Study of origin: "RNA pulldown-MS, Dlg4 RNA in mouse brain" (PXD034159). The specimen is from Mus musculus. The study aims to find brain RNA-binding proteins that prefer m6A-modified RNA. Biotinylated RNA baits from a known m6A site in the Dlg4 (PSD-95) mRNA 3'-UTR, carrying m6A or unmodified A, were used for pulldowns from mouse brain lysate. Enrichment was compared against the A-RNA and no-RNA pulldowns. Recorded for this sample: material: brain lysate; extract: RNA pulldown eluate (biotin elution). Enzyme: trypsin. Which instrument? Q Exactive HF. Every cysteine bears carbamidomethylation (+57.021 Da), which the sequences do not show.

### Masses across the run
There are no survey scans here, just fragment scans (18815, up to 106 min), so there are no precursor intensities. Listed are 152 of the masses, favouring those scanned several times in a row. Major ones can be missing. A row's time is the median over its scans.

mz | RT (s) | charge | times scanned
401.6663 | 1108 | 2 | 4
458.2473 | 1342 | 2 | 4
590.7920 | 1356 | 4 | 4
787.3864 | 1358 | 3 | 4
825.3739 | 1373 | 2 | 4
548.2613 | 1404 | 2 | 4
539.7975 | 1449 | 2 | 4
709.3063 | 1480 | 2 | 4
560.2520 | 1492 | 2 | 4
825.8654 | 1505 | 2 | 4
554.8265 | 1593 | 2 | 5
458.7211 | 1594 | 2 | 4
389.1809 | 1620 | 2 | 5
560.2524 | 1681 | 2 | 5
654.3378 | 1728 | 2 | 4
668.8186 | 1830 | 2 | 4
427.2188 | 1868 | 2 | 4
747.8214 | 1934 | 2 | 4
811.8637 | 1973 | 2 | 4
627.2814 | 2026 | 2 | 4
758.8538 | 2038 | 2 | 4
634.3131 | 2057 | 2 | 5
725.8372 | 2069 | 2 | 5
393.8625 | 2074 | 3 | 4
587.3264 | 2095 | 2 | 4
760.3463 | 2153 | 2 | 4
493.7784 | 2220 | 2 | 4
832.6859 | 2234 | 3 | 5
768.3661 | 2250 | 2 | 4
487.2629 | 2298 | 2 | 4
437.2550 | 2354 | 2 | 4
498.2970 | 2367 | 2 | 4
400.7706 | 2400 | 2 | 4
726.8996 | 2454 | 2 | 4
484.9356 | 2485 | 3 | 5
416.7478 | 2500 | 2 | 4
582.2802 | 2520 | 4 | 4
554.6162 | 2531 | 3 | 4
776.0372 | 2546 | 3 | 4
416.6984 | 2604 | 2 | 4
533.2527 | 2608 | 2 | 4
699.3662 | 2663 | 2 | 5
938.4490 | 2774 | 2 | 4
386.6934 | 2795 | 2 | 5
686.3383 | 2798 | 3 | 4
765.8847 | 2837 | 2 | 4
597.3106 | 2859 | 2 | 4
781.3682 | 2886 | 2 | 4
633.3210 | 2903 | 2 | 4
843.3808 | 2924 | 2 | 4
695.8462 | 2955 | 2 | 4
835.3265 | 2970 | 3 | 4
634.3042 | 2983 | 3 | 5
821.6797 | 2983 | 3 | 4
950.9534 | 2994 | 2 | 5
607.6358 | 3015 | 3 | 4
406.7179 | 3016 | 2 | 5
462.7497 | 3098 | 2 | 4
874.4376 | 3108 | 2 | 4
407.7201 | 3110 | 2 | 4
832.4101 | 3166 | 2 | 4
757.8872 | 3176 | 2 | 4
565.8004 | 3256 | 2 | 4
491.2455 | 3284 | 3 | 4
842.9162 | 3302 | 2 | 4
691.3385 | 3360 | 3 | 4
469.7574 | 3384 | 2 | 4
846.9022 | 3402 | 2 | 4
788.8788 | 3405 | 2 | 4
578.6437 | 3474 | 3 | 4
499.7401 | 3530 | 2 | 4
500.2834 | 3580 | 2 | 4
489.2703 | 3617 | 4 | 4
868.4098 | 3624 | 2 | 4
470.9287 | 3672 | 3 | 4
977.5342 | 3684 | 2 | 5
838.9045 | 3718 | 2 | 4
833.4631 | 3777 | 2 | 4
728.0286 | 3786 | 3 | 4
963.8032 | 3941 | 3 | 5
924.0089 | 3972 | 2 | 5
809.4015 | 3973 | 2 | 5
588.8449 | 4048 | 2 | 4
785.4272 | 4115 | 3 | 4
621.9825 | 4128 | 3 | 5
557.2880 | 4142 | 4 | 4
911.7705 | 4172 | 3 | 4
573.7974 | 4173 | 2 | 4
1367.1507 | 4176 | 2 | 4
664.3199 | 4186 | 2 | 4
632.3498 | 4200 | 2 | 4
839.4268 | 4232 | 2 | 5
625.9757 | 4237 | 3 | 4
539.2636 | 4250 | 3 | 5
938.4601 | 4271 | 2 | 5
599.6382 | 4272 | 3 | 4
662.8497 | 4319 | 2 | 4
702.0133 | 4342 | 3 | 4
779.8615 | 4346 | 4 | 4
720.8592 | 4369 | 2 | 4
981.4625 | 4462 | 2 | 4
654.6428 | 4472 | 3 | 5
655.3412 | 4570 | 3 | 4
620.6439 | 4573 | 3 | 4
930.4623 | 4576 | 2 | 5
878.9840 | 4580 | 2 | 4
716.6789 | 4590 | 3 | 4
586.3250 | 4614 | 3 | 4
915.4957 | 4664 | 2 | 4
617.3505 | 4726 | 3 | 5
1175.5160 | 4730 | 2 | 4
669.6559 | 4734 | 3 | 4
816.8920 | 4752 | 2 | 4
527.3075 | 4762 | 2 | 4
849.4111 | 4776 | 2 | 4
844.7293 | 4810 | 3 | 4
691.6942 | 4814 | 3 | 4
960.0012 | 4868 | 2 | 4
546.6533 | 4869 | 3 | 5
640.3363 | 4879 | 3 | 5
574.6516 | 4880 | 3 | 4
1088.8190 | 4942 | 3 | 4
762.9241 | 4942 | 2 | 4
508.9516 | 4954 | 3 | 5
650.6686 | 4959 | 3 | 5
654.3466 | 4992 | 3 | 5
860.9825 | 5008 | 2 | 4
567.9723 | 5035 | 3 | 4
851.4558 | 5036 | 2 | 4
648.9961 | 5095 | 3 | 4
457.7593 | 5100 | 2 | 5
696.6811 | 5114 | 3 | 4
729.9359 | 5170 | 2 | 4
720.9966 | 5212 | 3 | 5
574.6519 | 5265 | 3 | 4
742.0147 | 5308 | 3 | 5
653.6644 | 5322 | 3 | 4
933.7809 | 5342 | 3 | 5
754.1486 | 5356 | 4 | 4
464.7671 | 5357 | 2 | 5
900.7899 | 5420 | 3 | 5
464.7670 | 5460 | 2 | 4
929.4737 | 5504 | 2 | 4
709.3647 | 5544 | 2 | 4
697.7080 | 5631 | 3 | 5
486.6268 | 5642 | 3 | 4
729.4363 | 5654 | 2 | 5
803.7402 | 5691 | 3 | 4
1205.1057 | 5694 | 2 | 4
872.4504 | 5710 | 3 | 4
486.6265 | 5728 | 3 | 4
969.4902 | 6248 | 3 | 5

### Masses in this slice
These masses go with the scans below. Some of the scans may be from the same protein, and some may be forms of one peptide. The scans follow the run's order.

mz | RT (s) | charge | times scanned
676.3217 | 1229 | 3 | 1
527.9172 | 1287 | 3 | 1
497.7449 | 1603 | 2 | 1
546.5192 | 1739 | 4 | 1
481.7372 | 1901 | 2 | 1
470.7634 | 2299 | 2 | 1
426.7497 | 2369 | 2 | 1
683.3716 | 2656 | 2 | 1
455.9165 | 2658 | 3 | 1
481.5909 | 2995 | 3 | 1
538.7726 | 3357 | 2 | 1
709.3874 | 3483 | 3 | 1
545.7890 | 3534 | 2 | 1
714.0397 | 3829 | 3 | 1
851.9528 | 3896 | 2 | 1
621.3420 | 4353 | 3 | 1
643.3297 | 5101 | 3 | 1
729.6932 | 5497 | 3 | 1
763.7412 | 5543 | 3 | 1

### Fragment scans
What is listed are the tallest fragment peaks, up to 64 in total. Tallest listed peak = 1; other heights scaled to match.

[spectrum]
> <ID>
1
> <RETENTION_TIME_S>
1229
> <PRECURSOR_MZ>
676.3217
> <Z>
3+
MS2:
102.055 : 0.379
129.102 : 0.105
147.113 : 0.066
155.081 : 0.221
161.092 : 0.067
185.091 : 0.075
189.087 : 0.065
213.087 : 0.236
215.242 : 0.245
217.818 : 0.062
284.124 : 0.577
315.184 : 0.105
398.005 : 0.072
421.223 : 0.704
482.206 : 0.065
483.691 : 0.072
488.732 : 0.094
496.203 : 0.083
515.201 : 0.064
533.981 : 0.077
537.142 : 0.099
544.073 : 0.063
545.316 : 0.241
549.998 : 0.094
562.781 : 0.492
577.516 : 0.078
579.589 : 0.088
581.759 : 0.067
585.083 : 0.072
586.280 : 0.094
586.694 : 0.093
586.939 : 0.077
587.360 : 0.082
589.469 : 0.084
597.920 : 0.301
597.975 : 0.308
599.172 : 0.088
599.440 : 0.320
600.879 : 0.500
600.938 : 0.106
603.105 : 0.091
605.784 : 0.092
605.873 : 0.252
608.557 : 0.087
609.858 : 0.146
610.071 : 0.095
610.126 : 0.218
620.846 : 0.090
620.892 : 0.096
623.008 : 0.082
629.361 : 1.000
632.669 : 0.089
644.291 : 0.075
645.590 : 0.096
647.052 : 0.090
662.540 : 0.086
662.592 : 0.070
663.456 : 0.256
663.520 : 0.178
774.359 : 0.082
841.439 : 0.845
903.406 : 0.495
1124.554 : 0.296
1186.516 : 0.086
Best candidate: STEKQEAEPGEPDPEQKK
Confidence: 0.90
Source protein: Myosin phosphatase Rho-interacting protein (Mprip, P97434)
Ions assigned: 147.113 -> y(1), 629.361 -> y(5), 315.184 -> y(5)²⁺, 841.439 -> y(7), 421.223 -> y(7)²⁺, 1124.554 -> y(10), 562.781 -> y(10)²⁺, 189.087 -> b(2), 774.359 -> b(7), 903.406 -> b(8), 1186.516 -> b(11), 129.102 -> y(1)-H2O, 161.092 -> a(2), 284.124 -> internal EPG, 496.203 -> internal PGEPD, 102.055 -> immonium E

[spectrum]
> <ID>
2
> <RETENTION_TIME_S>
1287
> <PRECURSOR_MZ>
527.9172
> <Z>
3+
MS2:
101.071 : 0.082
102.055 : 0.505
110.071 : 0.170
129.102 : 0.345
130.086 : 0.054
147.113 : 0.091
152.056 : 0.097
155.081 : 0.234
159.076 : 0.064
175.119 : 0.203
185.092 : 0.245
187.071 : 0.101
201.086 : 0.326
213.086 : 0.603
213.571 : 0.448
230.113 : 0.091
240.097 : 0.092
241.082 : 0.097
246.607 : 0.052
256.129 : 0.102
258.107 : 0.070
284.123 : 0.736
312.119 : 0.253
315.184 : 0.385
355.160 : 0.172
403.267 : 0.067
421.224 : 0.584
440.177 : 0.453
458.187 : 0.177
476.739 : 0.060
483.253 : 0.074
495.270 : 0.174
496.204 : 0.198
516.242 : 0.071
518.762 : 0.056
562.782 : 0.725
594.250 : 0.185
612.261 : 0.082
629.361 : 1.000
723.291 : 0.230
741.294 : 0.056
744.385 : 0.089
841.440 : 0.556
Relative to scan 1, the neutral mass is about 445.21 Da lighter. Shared peaks include scan 1's y(1), y(5), y(5)²⁺, y(7), y(7)²⁺ and y(10)²⁺. Moved by the same mass: scan 1's b(8) to 458.187 (b(4) here).
Best candidate: QEAEPGEPDPEQKK
Confidence: 0.99
Source protein: Myosin phosphatase Rho-interacting protein (Mprip, P97434)
Ions assigned: 147.113 -> y(1), 403.267 -> y(3), 629.361 -> y(5), 315.184 -> y(5)²⁺, 744.385 -> y(6), 841.440 -> y(7), 421.224 -> y(7)²⁺, 562.782 -> y(10)²⁺, 258.107 -> b(2), 458.187 -> b(4), 612.261 -> b(6), 129.102 -> y(1)-H2O, 130.086 -> y(1)-NH3, 476.739 -> y(8)-H2O²⁺, 240.097 -> b(2)-H2O, 241.082 -> b(2)-NH3, 312.119 -> b(3)-NH3, 440.177 -> b(4)-H2O, 594.250 -> b(6)-H2O, 723.291 -> b(7)-H2O, 101.071 -> a(1), 230.113 -> a(2), 155.081 -> internal PG, 159.076 -> internal GE-CO, 185.092 -> internal PD-CO, 187.071 -> internal GE, 201.086 -> internal EA, 213.086 -> internal PD, 284.123 -> internal EPG, 355.160 -> internal PEQ, 483.253 -> internal PEQK, 496.204 -> internal PGEPD, 102.055 -> immonium E

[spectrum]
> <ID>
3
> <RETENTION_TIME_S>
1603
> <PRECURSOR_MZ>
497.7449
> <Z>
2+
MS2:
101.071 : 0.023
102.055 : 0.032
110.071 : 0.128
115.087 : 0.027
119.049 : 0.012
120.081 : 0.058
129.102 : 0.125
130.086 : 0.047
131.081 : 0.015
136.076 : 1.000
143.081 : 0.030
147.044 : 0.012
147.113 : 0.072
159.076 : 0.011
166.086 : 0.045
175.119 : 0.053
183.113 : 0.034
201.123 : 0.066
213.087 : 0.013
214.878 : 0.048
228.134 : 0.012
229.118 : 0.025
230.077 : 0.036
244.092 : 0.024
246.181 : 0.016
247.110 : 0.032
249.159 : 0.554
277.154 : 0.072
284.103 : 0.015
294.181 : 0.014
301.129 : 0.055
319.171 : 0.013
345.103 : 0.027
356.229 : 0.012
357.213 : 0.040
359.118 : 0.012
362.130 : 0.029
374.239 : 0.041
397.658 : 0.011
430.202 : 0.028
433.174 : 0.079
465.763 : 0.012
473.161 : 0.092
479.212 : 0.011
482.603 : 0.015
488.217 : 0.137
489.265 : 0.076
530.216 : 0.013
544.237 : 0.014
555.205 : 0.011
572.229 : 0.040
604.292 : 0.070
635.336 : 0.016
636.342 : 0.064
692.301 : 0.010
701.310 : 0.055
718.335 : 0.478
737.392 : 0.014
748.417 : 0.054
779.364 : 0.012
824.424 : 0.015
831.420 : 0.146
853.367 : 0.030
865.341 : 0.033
Best candidate: unassigned

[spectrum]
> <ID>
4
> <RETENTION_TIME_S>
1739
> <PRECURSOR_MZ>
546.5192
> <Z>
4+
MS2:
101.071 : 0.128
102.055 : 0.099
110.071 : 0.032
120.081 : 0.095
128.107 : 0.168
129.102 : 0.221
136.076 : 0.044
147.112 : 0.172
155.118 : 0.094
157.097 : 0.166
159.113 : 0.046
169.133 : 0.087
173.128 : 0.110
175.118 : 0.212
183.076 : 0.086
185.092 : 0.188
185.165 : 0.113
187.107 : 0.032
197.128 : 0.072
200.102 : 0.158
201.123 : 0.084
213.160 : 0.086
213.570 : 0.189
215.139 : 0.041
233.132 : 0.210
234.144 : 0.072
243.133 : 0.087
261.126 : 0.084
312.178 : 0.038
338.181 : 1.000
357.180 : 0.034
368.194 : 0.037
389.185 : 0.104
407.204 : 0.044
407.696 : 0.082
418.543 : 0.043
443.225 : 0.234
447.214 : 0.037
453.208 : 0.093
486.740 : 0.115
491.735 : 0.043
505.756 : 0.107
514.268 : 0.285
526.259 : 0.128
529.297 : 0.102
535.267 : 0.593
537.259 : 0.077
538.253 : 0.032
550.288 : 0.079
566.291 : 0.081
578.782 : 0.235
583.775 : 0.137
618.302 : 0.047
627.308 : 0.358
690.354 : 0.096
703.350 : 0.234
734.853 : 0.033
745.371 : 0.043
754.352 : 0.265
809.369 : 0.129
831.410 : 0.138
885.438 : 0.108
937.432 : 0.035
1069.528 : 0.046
Best candidate: AQSVSLEGSAPSPSPTHTHHR
Confidence: 0.99
Source protein: RAS guanyl-releasing protein 2 (Rasgrp2, Q9QUG9)
Ions assigned: 175.118 -> y(1), 312.178 -> y(2), 550.288 -> y(4), 885.438 -> y(7), 443.225 -> y(7)²⁺, 486.740 -> y(8)²⁺, 1069.528 -> y(9), 535.267 -> y(9)²⁺, 357.180 -> y(9)³⁺, 578.782 -> y(10)²⁺, 627.308 -> y(11)²⁺, 418.543 -> y(11)³⁺, 734.853 -> y(14)²⁺, 200.102 -> b(2), 526.259 -> y(9)-H2O²⁺, 618.302 -> y(11)-H2O²⁺, 183.076 -> b(2)-NH3, 368.194 -> b(4)-H2O, 101.071 -> immonium Q, 102.055 -> immonium E, 110.071 -> immonium H

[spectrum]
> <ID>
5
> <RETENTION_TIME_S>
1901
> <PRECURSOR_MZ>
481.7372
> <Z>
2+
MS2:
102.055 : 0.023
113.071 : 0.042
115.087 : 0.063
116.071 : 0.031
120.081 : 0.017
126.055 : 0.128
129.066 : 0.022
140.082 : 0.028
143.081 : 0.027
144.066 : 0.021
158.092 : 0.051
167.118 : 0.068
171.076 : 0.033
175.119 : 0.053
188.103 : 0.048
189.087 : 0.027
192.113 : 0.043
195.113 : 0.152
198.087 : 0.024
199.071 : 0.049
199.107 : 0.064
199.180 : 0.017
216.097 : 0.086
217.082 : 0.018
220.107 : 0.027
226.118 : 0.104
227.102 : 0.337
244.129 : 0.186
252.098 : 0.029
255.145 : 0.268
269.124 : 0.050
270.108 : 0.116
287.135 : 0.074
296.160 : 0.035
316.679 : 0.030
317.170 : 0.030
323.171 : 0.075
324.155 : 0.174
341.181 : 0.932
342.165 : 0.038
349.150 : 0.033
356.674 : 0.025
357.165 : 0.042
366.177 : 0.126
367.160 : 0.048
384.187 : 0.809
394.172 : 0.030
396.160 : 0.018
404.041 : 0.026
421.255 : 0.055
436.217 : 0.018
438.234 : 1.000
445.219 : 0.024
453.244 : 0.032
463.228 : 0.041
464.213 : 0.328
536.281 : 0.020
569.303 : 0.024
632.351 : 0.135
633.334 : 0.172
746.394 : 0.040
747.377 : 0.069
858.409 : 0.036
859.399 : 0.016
Best candidate: NGASDPFVR
Confidence: 0.50
Other contenders: something else (prob. 0.50)
Source protein: Ras GTPase-activating protein 4 (Rasa4, Q6PFQ7), if the peptide is right
Ions assigned: 175.119 -> y(1), 421.255 -> y(3), 633.334 -> y(5), 317.170 -> y(5)²⁺, 158.092 -> y(1)-NH3, 120.081 -> immonium F

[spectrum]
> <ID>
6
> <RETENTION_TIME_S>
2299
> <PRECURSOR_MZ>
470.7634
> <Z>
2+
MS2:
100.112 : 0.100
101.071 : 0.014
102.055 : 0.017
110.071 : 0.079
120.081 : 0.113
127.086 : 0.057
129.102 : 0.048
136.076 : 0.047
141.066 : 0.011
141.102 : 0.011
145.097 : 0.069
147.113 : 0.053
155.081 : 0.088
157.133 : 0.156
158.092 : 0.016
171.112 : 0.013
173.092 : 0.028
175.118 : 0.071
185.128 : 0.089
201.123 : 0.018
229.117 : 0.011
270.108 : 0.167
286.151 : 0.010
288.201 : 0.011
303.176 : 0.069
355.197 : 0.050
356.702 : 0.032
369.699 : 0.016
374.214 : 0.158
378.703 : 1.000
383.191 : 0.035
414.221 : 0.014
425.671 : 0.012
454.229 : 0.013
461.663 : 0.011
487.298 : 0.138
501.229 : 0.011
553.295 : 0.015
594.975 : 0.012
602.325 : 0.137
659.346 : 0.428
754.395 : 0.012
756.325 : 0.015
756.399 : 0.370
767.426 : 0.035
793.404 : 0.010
Best candidate: LAPGDLAGAR
Confidence: 0.99
Source protein: Chondroadherin-like protein (Chadl, E9Q7T7)
Ions assigned: 175.118 -> y(1), 303.176 -> y(3), 374.214 -> y(4), 487.298 -> y(5), 602.325 -> y(6), 659.346 -> y(7), 756.399 -> y(8), 378.703 -> y(8)²⁺, 414.221 -> y(9)²⁺, 185.128 -> b(2), 454.229 -> b(5), 158.092 -> y(1)-NH3, 286.151 -> y(3)-NH3, 369.699 -> y(8)-H2O²⁺, 157.133 -> a(2), 127.086 -> internal PG-CO, 155.081 -> internal PG, 201.123 -> internal DL-CO, 229.117 -> internal DL, 270.108 -> internal PGD, 383.191 -> internal PGDL

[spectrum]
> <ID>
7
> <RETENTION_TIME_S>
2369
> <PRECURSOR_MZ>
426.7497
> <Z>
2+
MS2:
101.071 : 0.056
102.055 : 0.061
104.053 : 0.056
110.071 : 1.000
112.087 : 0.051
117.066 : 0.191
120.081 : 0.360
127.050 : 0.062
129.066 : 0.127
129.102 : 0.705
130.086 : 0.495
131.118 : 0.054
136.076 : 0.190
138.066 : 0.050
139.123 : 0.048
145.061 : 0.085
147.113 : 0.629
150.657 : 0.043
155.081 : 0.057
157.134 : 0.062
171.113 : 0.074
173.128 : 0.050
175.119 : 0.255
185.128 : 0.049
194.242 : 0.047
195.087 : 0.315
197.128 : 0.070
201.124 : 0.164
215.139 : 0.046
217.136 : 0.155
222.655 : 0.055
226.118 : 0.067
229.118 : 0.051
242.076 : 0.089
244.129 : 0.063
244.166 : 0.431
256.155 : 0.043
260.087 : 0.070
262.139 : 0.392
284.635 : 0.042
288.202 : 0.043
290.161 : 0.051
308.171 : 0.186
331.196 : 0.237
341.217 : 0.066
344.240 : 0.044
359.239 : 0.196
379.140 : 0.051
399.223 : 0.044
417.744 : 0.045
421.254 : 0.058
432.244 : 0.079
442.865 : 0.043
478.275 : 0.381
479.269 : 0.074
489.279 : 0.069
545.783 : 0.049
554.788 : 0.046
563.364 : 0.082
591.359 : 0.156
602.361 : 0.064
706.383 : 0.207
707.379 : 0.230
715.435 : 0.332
Best candidate: HGLLGIDK
Confidence: 0.99
Source protein: Autophagy-related protein 2 homolog B (Atg2b, Q80XK6)
Ions assigned: 147.113 -> y(1), 262.139 -> y(2), 432.244 -> y(4), 715.435 -> y(7), 195.087 -> b(2), 308.171 -> b(3), 421.254 -> b(4), 478.275 -> b(5), 591.359 -> b(6), 706.383 -> b(7), 129.102 -> y(1)-H2O, 130.086 -> y(1)-NH3, 244.129 -> y(2)-H2O, 290.161 -> b(3)-H2O, 563.364 -> a(6), 417.744 -> precursor-H2O²⁺, 171.113 -> internal GL, 201.124 -> internal ID-CO, 229.118 -> internal ID, 341.217 -> internal GLLG, 399.223 -> internal LGID, 110.071 -> immonium H

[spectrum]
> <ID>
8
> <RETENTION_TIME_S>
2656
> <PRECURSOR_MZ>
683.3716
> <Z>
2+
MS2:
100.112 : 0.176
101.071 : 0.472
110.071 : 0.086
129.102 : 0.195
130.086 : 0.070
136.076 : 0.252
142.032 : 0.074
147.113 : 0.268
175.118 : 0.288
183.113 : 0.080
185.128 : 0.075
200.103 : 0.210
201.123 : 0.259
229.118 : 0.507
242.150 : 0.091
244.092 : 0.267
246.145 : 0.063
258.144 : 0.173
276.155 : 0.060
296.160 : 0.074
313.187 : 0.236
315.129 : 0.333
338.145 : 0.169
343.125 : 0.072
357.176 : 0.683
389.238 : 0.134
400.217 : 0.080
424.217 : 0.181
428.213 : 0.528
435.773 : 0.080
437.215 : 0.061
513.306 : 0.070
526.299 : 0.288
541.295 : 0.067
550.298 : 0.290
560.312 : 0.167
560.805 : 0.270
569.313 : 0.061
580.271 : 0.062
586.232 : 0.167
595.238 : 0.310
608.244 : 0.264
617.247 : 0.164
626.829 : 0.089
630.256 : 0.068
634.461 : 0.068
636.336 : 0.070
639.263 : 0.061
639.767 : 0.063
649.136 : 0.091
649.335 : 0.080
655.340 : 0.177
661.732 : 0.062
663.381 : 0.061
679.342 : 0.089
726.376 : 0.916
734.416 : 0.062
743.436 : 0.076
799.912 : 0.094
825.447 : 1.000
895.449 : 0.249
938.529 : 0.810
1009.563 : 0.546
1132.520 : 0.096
Best candidate: LDQALVAEHIEK
Confidence: 0.99
Source protein: RAS guanyl-releasing protein 2 (Rasgrp2, Q9QUG9)
Ions assigned: 147.113 -> y(1), 276.155 -> y(2), 389.238 -> y(3), 526.299 -> y(4), 655.340 -> y(5), 726.376 -> y(6), 825.447 -> y(7), 938.529 -> y(8), 1009.563 -> y(9), 569.313 -> y(10)²⁺, 626.829 -> y(11)²⁺, 229.118 -> b(2), 357.176 -> b(3), 428.213 -> b(4), 541.295 -> b(5), 129.102 -> y(1)-H2O, 130.086 -> y(1)-NH3, 258.144 -> y(2)-H2O, 560.312 -> y(10)-H2O²⁺, 560.805 -> y(10)-NH3²⁺, 201.123 -> a(2), 400.217 -> a(4), 513.306 -> a(5), 185.128 -> internal AL, 200.103 -> internal QA, 244.092 -> internal DQ, 313.187 -> internal QAL, 315.129 -> internal DQA, 338.145 -> internal AEH, 437.215 -> internal VAEH, 101.071 -> immonium Q, 110.071 -> immonium H

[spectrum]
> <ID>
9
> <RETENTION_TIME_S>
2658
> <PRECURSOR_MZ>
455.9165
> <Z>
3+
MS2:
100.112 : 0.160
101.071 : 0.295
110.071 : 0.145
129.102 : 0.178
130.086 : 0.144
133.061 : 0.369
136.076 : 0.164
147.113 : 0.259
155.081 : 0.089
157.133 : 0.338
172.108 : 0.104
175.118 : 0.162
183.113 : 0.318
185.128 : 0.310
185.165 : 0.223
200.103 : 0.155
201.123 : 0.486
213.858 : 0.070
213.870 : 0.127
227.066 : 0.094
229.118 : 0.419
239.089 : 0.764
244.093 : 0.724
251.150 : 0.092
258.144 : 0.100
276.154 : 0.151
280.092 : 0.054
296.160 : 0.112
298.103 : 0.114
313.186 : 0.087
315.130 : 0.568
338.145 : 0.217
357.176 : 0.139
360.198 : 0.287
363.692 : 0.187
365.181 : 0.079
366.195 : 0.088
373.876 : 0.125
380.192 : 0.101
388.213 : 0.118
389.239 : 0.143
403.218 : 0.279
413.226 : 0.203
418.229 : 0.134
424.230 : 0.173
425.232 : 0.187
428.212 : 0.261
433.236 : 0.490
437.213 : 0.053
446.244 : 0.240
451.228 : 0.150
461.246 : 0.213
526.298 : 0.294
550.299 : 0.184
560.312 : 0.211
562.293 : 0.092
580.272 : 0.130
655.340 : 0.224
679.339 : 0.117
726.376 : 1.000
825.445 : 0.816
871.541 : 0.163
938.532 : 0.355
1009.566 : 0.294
Same neutral mass as scan 8, at another charge and at about the same time. Shared peaks include scan 8's y(2), y(3), y(4), y(5), y(6), y(7), y(8) and y(9).
Best candidate: LDQALVAEHIEK
Confidence: 0.99
Source protein: RAS guanyl-releasing protein 2 (Rasgrp2, Q9QUG9)
Ions assigned: 147.113 -> y(1), 276.154 -> y(2), 389.239 -> y(3), 526.298 -> y(4), 655.340 -> y(5), 726.376 -> y(6), 363.692 -> y(6)²⁺, 825.445 -> y(7), 413.226 -> y(7)²⁺, 938.532 -> y(8), 1009.566 -> y(9), 229.118 -> b(2), 357.176 -> b(3), 428.212 -> b(4), 129.102 -> y(1)-H2O, 130.086 -> y(1)-NH3, 258.144 -> y(2)-H2O, 560.312 -> y(10)-H2O²⁺, 201.123 -> a(2), 313.186 -> internal QAL, 315.130 -> internal DQA, 338.145 -> internal AEH, 380.192 -> internal EHI, 437.213 -> internal VAEH, 451.228 -> internal AEHI, 101.071 -> immonium Q, 110.071 -> immonium H

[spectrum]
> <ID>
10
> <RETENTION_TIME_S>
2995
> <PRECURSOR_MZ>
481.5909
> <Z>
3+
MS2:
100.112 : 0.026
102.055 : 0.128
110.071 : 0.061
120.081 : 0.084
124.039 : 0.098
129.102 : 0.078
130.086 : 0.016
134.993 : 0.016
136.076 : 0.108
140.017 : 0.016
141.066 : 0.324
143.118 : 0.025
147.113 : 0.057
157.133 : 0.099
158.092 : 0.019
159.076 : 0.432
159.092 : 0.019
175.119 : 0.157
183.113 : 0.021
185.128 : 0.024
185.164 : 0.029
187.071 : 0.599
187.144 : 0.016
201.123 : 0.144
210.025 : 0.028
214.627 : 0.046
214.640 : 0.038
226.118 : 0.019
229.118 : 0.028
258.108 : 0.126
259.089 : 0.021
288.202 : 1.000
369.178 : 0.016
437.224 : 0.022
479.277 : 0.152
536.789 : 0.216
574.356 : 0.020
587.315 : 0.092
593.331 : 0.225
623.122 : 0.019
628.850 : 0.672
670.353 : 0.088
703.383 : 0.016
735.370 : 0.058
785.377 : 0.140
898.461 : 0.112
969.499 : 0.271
Best candidate: GEALDTLRPSDLR
Confidence: 0.99
Source protein: Chondroadherin-like protein (Chadl, E9Q7T7)
Ions assigned: 175.119 -> y(1), 288.202 -> y(2), 587.315 -> y(5), 479.277 -> y(8)²⁺, 536.789 -> y(9)²⁺, 593.331 -> y(10)²⁺, 628.850 -> y(11)²⁺, 187.071 -> b(2), 258.108 -> b(3), 158.092 -> y(1)-NH3, 159.076 -> a(2), 157.133 -> internal AL-CO, 185.128 -> internal AL, 201.123 -> internal LD-CO, 229.118 -> internal LD, 102.055 -> immonium E

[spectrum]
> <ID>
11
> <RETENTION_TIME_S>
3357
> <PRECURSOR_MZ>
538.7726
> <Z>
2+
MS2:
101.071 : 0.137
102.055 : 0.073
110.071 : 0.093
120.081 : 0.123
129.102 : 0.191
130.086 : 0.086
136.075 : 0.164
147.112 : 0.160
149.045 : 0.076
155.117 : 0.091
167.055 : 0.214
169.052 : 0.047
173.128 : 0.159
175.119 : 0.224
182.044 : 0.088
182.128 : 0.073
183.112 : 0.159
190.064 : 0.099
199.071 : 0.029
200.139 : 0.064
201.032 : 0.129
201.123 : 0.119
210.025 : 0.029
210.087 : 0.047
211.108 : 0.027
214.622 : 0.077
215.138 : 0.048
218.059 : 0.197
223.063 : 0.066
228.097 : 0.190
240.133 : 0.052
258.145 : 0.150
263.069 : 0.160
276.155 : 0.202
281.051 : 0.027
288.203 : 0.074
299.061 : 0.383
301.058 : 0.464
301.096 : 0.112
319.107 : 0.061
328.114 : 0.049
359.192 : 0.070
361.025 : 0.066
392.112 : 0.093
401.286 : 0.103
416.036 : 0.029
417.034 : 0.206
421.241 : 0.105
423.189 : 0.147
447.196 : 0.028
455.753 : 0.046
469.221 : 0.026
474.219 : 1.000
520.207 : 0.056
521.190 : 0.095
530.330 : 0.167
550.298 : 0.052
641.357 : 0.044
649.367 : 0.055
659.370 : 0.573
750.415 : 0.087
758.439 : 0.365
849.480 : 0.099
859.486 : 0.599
Best candidate: GCTVEELLR
Confidence: 0.99
Source protein: RAS guanyl-releasing protein 2 (Rasgrp2, Q9QUG9)
Ions assigned: 175.119 -> y(1), 288.203 -> y(2), 401.286 -> y(3), 530.330 -> y(4), 659.370 -> y(5), 758.439 -> y(6), 859.486 -> y(7), 218.059 -> b(2), 319.107 -> b(3), 641.357 -> y(5)-H2O, 421.241 -> y(7)-H2O²⁺, 301.096 -> b(3)-H2O, 190.064 -> a(2), 102.055 -> immonium E

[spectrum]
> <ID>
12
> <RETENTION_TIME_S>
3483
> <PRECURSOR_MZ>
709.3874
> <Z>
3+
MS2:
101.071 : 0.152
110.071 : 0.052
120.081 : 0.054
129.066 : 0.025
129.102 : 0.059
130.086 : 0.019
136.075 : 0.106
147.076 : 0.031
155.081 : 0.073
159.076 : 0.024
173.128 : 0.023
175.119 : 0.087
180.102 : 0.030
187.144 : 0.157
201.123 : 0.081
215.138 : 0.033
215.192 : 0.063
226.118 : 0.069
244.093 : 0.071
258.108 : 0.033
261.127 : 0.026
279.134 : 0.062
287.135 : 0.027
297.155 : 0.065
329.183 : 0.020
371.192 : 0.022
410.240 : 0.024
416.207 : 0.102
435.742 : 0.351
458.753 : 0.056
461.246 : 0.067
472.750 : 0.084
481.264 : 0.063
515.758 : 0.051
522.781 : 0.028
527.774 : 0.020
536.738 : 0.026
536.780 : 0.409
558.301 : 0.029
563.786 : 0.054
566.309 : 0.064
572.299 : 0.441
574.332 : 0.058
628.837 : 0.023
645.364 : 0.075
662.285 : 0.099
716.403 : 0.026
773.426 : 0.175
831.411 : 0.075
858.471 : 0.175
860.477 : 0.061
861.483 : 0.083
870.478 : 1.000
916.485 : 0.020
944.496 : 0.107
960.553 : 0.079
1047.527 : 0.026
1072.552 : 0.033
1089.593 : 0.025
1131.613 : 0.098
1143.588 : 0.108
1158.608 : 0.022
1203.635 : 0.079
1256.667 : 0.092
Best candidate: LSLHHNELQALPGAALSQAR
Confidence: 0.99
Source protein: Chondroadherin-like protein (Chadl, E9Q7T7)
Ions assigned: 175.119 -> y(1), 461.246 -> y(4), 574.332 -> y(5), 645.364 -> y(6), 716.403 -> y(7), 773.426 -> y(8), 870.478 -> y(9), 435.742 -> y(9)²⁺, 201.123 -> b(2), 831.411 -> b(7), 416.207 -> b(7)²⁺, 944.496 -> b(8), 472.750 -> b(8)²⁺, 1072.552 -> b(9), 536.780 -> b(9)²⁺, 1143.588 -> b(10), 572.299 -> b(10)²⁺, 1256.667 -> b(11), 628.837 -> b(11)²⁺, 527.774 -> b(9)-H2O²⁺, 563.786 -> b(10)-NH3²⁺, 173.128 -> a(2), 129.066 -> internal GA, 155.081 -> internal PG, 226.118 -> internal PGA, 244.093 -> internal NE, 287.135 -> internal SQA, 297.155 -> internal PGAA, 329.183 -> internal LSQ, 371.192 -> internal ELQ, 410.240 -> internal QALP, 101.071 -> immonium Q, 110.071 -> immonium H

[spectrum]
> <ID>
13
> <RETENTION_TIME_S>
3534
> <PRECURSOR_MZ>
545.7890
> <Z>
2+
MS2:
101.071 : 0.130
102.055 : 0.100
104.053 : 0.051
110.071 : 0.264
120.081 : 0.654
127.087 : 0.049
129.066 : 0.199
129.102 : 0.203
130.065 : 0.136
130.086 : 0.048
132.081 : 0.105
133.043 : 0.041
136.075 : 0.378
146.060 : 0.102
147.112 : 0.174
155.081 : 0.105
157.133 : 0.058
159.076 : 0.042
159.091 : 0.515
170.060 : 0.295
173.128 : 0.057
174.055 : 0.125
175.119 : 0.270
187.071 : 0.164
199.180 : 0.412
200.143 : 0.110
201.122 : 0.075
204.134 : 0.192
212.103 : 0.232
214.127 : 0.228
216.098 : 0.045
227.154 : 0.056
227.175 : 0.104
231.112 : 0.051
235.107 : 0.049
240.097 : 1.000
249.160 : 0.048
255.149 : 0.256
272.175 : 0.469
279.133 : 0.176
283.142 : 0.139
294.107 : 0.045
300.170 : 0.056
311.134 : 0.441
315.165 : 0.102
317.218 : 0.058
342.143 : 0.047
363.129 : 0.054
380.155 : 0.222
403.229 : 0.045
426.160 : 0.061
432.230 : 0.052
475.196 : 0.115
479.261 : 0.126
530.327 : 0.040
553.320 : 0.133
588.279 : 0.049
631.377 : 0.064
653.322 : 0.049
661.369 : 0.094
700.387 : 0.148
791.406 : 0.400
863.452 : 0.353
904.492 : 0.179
Best candidate: WLCTNVLGK
Confidence: 0.99
Source protein: Death-associated protein kinase 1 (Dapk1, Q80YE7)
Ions assigned: 147.112 -> y(1), 204.134 -> y(2), 317.218 -> y(3), 530.327 -> y(5), 631.377 -> y(6), 791.406 -> y(7), 904.492 -> y(8), 300.170 -> b(2), 129.102 -> y(1)-H2O, 130.086 -> y(1)-NH3, 272.175 -> a(2), 315.165 -> internal TNV, 475.196 -> internal CTNV, 133.043 -> immonium C(cam), 159.091 -> immonium W

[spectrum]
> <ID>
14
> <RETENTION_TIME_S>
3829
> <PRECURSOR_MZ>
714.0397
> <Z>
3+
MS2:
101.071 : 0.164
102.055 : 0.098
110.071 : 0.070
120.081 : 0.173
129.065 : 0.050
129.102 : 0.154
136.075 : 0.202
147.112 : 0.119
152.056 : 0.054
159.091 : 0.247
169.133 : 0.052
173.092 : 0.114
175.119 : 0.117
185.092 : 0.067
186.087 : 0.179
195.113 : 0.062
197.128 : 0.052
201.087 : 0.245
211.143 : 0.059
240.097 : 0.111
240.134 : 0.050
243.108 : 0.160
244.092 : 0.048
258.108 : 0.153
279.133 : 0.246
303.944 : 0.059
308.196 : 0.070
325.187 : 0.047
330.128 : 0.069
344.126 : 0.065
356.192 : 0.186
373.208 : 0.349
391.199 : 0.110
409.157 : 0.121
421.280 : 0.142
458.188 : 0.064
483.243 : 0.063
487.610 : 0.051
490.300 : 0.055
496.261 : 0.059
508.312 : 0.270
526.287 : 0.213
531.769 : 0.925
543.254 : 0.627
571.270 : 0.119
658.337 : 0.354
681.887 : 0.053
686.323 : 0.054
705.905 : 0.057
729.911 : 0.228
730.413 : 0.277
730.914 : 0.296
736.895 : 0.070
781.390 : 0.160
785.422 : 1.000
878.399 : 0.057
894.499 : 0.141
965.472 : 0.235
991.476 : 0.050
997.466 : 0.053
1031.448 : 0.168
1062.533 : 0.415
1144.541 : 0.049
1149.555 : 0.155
Best candidate: AEEQLPPLLSPPSPSTPHSR
Confidence: 0.99
Source protein: Myosin phosphatase Rho-interacting protein (Mprip, P97434)
Ions assigned: 175.119 -> y(1), 496.261 -> y(4), 781.390 -> y(7), 391.199 -> y(7)²⁺, 965.472 -> y(9), 483.243 -> y(9)²⁺, 1062.533 -> y(10), 531.769 -> y(10)²⁺, 1149.555 -> y(11), 736.895 -> y(14)²⁺, 785.422 -> y(15)²⁺, 201.087 -> b(2), 330.128 -> b(3), 458.188 -> b(4), 571.270 -> b(5), 173.092 -> a(2), 308.196 -> internal LPP, 421.280 -> internal LPPL, 508.312 -> internal PPLLS, 101.071 -> immonium Q, 102.055 -> immonium E, 110.071 -> immonium H

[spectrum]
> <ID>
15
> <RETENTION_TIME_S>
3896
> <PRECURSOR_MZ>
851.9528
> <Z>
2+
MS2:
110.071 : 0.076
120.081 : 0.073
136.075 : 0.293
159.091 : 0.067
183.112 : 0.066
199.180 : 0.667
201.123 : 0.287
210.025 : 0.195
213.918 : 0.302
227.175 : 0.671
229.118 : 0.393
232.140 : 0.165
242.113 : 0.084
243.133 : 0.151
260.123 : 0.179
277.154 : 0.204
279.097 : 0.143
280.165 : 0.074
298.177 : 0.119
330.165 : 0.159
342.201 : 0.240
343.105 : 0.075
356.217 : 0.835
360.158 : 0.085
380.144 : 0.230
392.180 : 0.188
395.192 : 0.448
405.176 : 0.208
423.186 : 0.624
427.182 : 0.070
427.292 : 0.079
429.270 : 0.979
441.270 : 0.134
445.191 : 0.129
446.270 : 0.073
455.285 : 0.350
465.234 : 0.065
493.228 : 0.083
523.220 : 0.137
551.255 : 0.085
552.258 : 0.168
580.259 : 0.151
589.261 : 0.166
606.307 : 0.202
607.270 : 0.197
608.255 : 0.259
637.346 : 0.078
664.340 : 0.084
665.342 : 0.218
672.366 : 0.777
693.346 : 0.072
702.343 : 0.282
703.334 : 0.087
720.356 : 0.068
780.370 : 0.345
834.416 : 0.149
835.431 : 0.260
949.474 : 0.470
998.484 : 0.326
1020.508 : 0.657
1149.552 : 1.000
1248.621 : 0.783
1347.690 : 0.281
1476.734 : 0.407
Best candidate: IIEVVEANYPETLGR
Confidence: 0.99
Source protein: SEC14-like protein 1 (Sec14l1, A8Y5H7)
Ions assigned: 232.140 -> y(2), 446.270 -> y(4), 672.366 -> y(6), 835.431 -> y(7), 949.474 -> y(8), 1020.508 -> y(9), 1149.552 -> y(10), 1248.621 -> y(11), 1347.690 -> y(12), 1476.734 -> y(13), 227.175 -> b(2), 356.217 -> b(3), 455.285 -> b(4), 665.342 -> y(12)-H2O²⁺, 199.180 -> a(2), 427.292 -> a(4), 201.123 -> internal EV-CO, 229.118 -> internal EV, 243.133 -> internal IE, 342.201 -> internal IEV, 441.270 -> internal IEVV, 136.075 -> immonium Y

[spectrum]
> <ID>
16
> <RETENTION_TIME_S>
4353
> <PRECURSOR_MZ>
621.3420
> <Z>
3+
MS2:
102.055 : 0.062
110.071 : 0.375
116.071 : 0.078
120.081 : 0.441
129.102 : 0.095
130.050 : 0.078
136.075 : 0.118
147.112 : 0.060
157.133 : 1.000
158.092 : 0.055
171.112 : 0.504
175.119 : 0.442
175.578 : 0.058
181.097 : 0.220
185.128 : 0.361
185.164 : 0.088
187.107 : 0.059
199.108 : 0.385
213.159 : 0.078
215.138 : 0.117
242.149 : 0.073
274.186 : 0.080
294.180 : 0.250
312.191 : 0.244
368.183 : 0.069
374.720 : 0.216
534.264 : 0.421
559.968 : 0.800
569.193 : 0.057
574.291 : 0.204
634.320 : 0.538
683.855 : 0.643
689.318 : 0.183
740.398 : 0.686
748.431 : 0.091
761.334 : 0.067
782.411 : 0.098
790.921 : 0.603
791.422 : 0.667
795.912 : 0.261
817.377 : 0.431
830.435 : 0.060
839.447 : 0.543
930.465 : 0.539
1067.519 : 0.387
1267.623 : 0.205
Best candidate: ALPTLVSLHLQDNAVDR
Confidence: 0.99
Source protein: Chondroadherin-like protein (Chadl, E9Q7T7)
Ions assigned: 175.119 -> y(1), 574.291 -> y(5), 689.318 -> y(6), 817.377 -> y(7), 930.465 -> y(8), 1067.519 -> y(9), 534.264 -> y(9)²⁺, 634.320 -> y(11)²⁺, 683.855 -> y(12)²⁺, 740.398 -> y(13)²⁺, 790.921 -> y(14)²⁺, 839.447 -> y(15)²⁺, 559.968 -> y(15)³⁺, 185.128 -> b(2), 158.092 -> y(1)-NH3, 782.411 -> y(14)-NH3²⁺, 830.435 -> y(15)-H2O²⁺, 157.133 -> a(2), 171.112 -> internal AV, 181.097 -> internal PT-H2O, 185.164 -> internal LV-CO, 187.107 -> internal VS, 199.108 -> internal PT, 213.159 -> internal LV, 215.138 -> internal TL, 242.149 -> internal LQ, 294.180 -> internal LPT-H2O, 312.191 -> internal LPT, 110.071 -> immonium H, 791.422 -> y(14)²⁺+i

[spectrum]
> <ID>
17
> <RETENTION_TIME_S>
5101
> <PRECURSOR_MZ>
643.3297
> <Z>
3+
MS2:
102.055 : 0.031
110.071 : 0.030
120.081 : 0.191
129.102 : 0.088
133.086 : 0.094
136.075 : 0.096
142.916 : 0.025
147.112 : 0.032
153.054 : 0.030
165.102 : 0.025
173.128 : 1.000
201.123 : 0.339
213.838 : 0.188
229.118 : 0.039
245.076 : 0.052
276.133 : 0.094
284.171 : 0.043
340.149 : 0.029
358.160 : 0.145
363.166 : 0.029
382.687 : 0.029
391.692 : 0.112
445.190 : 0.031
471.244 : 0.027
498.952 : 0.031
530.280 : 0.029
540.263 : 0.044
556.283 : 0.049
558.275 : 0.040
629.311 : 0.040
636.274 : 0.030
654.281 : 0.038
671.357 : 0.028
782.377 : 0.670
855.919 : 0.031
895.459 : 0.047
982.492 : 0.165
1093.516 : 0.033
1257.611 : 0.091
Best candidate: SLEDLIFQSLPENASHK
Confidence: 0.99
Source protein: Arginyl-tRNA--protein transferase 1 (Ate1, Q9Z2A5)
Ions assigned: 147.112 -> y(1), 284.171 -> y(2), 556.283 -> y(5), 782.377 -> y(7), 391.692 -> y(7)²⁺, 895.459 -> y(8), 982.492 -> y(9), 1257.611 -> y(11), 629.311 -> y(11)²⁺, 201.123 -> b(2), 445.190 -> b(4), 558.275 -> b(5), 671.357 -> b(6), 129.102 -> y(1)-H2O, 382.687 -> y(7)-H2O²⁺, 1093.516 -> y(10)-NH3, 855.919 -> y(15)-NH3²⁺, 540.263 -> b(5)-H2O, 173.128 -> a(2), 530.280 -> a(5), 229.118 -> internal DL, 245.076 -> internal ED, 276.133 -> internal FQ, 340.149 -> internal LED-H2O, 358.160 -> internal LED, 363.166 -> internal FQS, 471.244 -> internal LEDL, 636.274 -> internal PENASH, 102.055 -> immonium E, 110.071 -> immonium H, 120.081 -> immonium F

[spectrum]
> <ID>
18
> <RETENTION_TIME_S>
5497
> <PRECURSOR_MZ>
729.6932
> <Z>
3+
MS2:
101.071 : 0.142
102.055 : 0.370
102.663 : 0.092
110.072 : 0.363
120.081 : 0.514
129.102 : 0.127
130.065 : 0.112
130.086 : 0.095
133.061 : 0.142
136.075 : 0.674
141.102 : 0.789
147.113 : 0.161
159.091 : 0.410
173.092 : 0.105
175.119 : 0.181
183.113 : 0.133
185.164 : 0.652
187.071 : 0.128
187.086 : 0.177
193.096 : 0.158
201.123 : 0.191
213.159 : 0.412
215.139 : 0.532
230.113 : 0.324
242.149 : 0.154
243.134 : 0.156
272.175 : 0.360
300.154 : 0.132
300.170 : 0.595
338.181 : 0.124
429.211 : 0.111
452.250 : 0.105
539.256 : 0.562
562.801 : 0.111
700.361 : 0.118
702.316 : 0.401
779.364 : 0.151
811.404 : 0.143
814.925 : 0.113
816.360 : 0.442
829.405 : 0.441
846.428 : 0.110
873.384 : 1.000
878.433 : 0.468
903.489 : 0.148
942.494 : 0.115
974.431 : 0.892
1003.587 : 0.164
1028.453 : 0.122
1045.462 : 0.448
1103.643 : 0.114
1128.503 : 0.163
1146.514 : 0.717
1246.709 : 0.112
Best candidate: LWEGLTELVTATGNYSNYR
Confidence: 0.99
Source protein: RAS guanyl-releasing protein 2 (Rasgrp2, Q9QUG9)
Ions assigned: 175.119 -> y(1), 338.181 -> y(2), 539.256 -> y(4), 702.316 -> y(5), 816.360 -> y(6), 873.384 -> y(7), 974.431 -> y(8), 1045.462 -> y(9), 1146.514 -> y(10), 300.170 -> b(2), 429.211 -> b(3), 700.361 -> b(6), 829.405 -> b(7), 942.494 -> b(8), 1128.503 -> y(10)-H2O, 811.404 -> b(7)-H2O, 272.175 -> a(2), 173.092 -> internal TA, 183.113 -> internal VT-H2O, 185.164 -> internal LV-CO, 187.071 -> internal EG, 201.123 -> internal VT, 213.159 -> internal LV, 215.139 -> internal LT, 230.113 -> internal ATG, 243.134 -> internal EL, 300.154 -> internal EGL, 102.055 -> immonium E, 136.075 -> immonium Y, 159.091 -> immonium W

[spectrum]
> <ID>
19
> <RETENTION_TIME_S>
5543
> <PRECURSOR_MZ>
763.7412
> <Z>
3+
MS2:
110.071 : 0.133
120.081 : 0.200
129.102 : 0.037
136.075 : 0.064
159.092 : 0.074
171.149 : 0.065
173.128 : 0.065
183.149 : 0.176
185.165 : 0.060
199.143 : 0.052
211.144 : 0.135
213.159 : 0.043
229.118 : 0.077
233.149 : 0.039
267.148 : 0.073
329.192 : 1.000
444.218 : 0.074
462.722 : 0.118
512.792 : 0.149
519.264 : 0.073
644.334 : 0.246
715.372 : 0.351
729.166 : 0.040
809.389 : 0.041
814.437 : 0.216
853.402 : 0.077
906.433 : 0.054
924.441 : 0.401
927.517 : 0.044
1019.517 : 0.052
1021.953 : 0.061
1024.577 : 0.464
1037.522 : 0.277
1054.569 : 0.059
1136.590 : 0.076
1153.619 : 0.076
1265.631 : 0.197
Best candidate: EVEHSGTLALVEPLVASLDPGR
Confidence: 0.99
Source protein: NAD(+) hydrolase SARM1 (Sarm1, Q6PDS3)
Ions assigned: 329.192 -> y(3), 444.218 -> y(4), 644.334 -> y(6), 715.372 -> y(7), 814.437 -> y(8), 927.517 -> y(9), 1024.577 -> y(10), 512.792 -> y(10)²⁺, 1153.619 -> y(11), 229.118 -> b(2), 853.402 -> b(8), 924.441 -> b(9), 462.722 -> b(9)²⁺, 1037.522 -> b(10), 519.264 -> b(10)²⁺, 1136.590 -> b(11), 1265.631 -> b(12), 906.433 -> b(9)-H2O, 1019.517 -> b(10)-H2O, 183.149 -> internal PL-CO, 185.165 -> internal LV-CO, 211.144 -> internal PL, 213.159 -> internal LV, 110.071 -> immonium H

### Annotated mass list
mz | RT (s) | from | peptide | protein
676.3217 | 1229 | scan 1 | STEKQEAEPGEPDPEQKK | Mprip
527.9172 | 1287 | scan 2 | QEAEPGEPDPEQKK | Mprip
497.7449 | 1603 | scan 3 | unassigned | -
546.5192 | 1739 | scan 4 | AQSVSLEGSAPSPSPTHTHHR | Rasgrp2
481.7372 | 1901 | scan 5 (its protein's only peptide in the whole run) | NGASDPFVR (uncertain) | Rasa4, if the peptide is right (rests on one peptide)
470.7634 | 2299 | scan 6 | LAPGDLAGAR | Chadl
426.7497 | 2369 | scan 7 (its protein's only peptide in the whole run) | HGLLGIDK | Atg2b (rests on one peptide)
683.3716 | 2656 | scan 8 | LDQALVAEHIEK | Rasgrp2
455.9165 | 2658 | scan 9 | LDQALVAEHIEK | Rasgrp2
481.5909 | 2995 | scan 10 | GEALDTLRPSDLR | Chadl
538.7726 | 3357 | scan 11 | GCTVEELLR | Rasgrp2
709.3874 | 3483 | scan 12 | LSLHHNELQALPGAALSQAR | Chadl
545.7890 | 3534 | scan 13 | WLCTNVLGK | Dapk1
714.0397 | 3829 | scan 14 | AEEQLPPLLSPPSPSTPHSR | Mprip
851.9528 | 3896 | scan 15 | IIEVVEANYPETLGR | Sec14l1
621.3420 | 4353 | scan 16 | ALPTLVSLHLQDNAVDR | Chadl
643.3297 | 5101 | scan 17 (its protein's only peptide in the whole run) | SLEDLIFQSLPENASHK | Ate1 (rests on one peptide)
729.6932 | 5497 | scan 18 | LWEGLTELVTATGNYSNYR | Rasgrp2
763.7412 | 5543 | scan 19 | EVEHSGTLALVEPLVASLDPGR | Sarm1

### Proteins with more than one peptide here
- Scans 1, 2 and 14: 3 peptides of Myosin phosphatase Rho-interacting protein (Mprip, P97434). These scans cover residues 280-299 and 509-526 of its 1024 residues.
- Scans 4, 8, 9, 11 and 18: 4 peptides of RAS guanyl-releasing protein 2 (Rasgrp2, Q9QUG9). These scans cover residues 10-18, 272-290, 418-429 and 552-572 of its 608 residues.
- Scans 6, 10, 12 and 16: 4 peptides of Chondroadherin-like protein (Chadl, E9Q7T7). These scans cover residues 210-229, 343-355 and 518-544 of its 748 residues.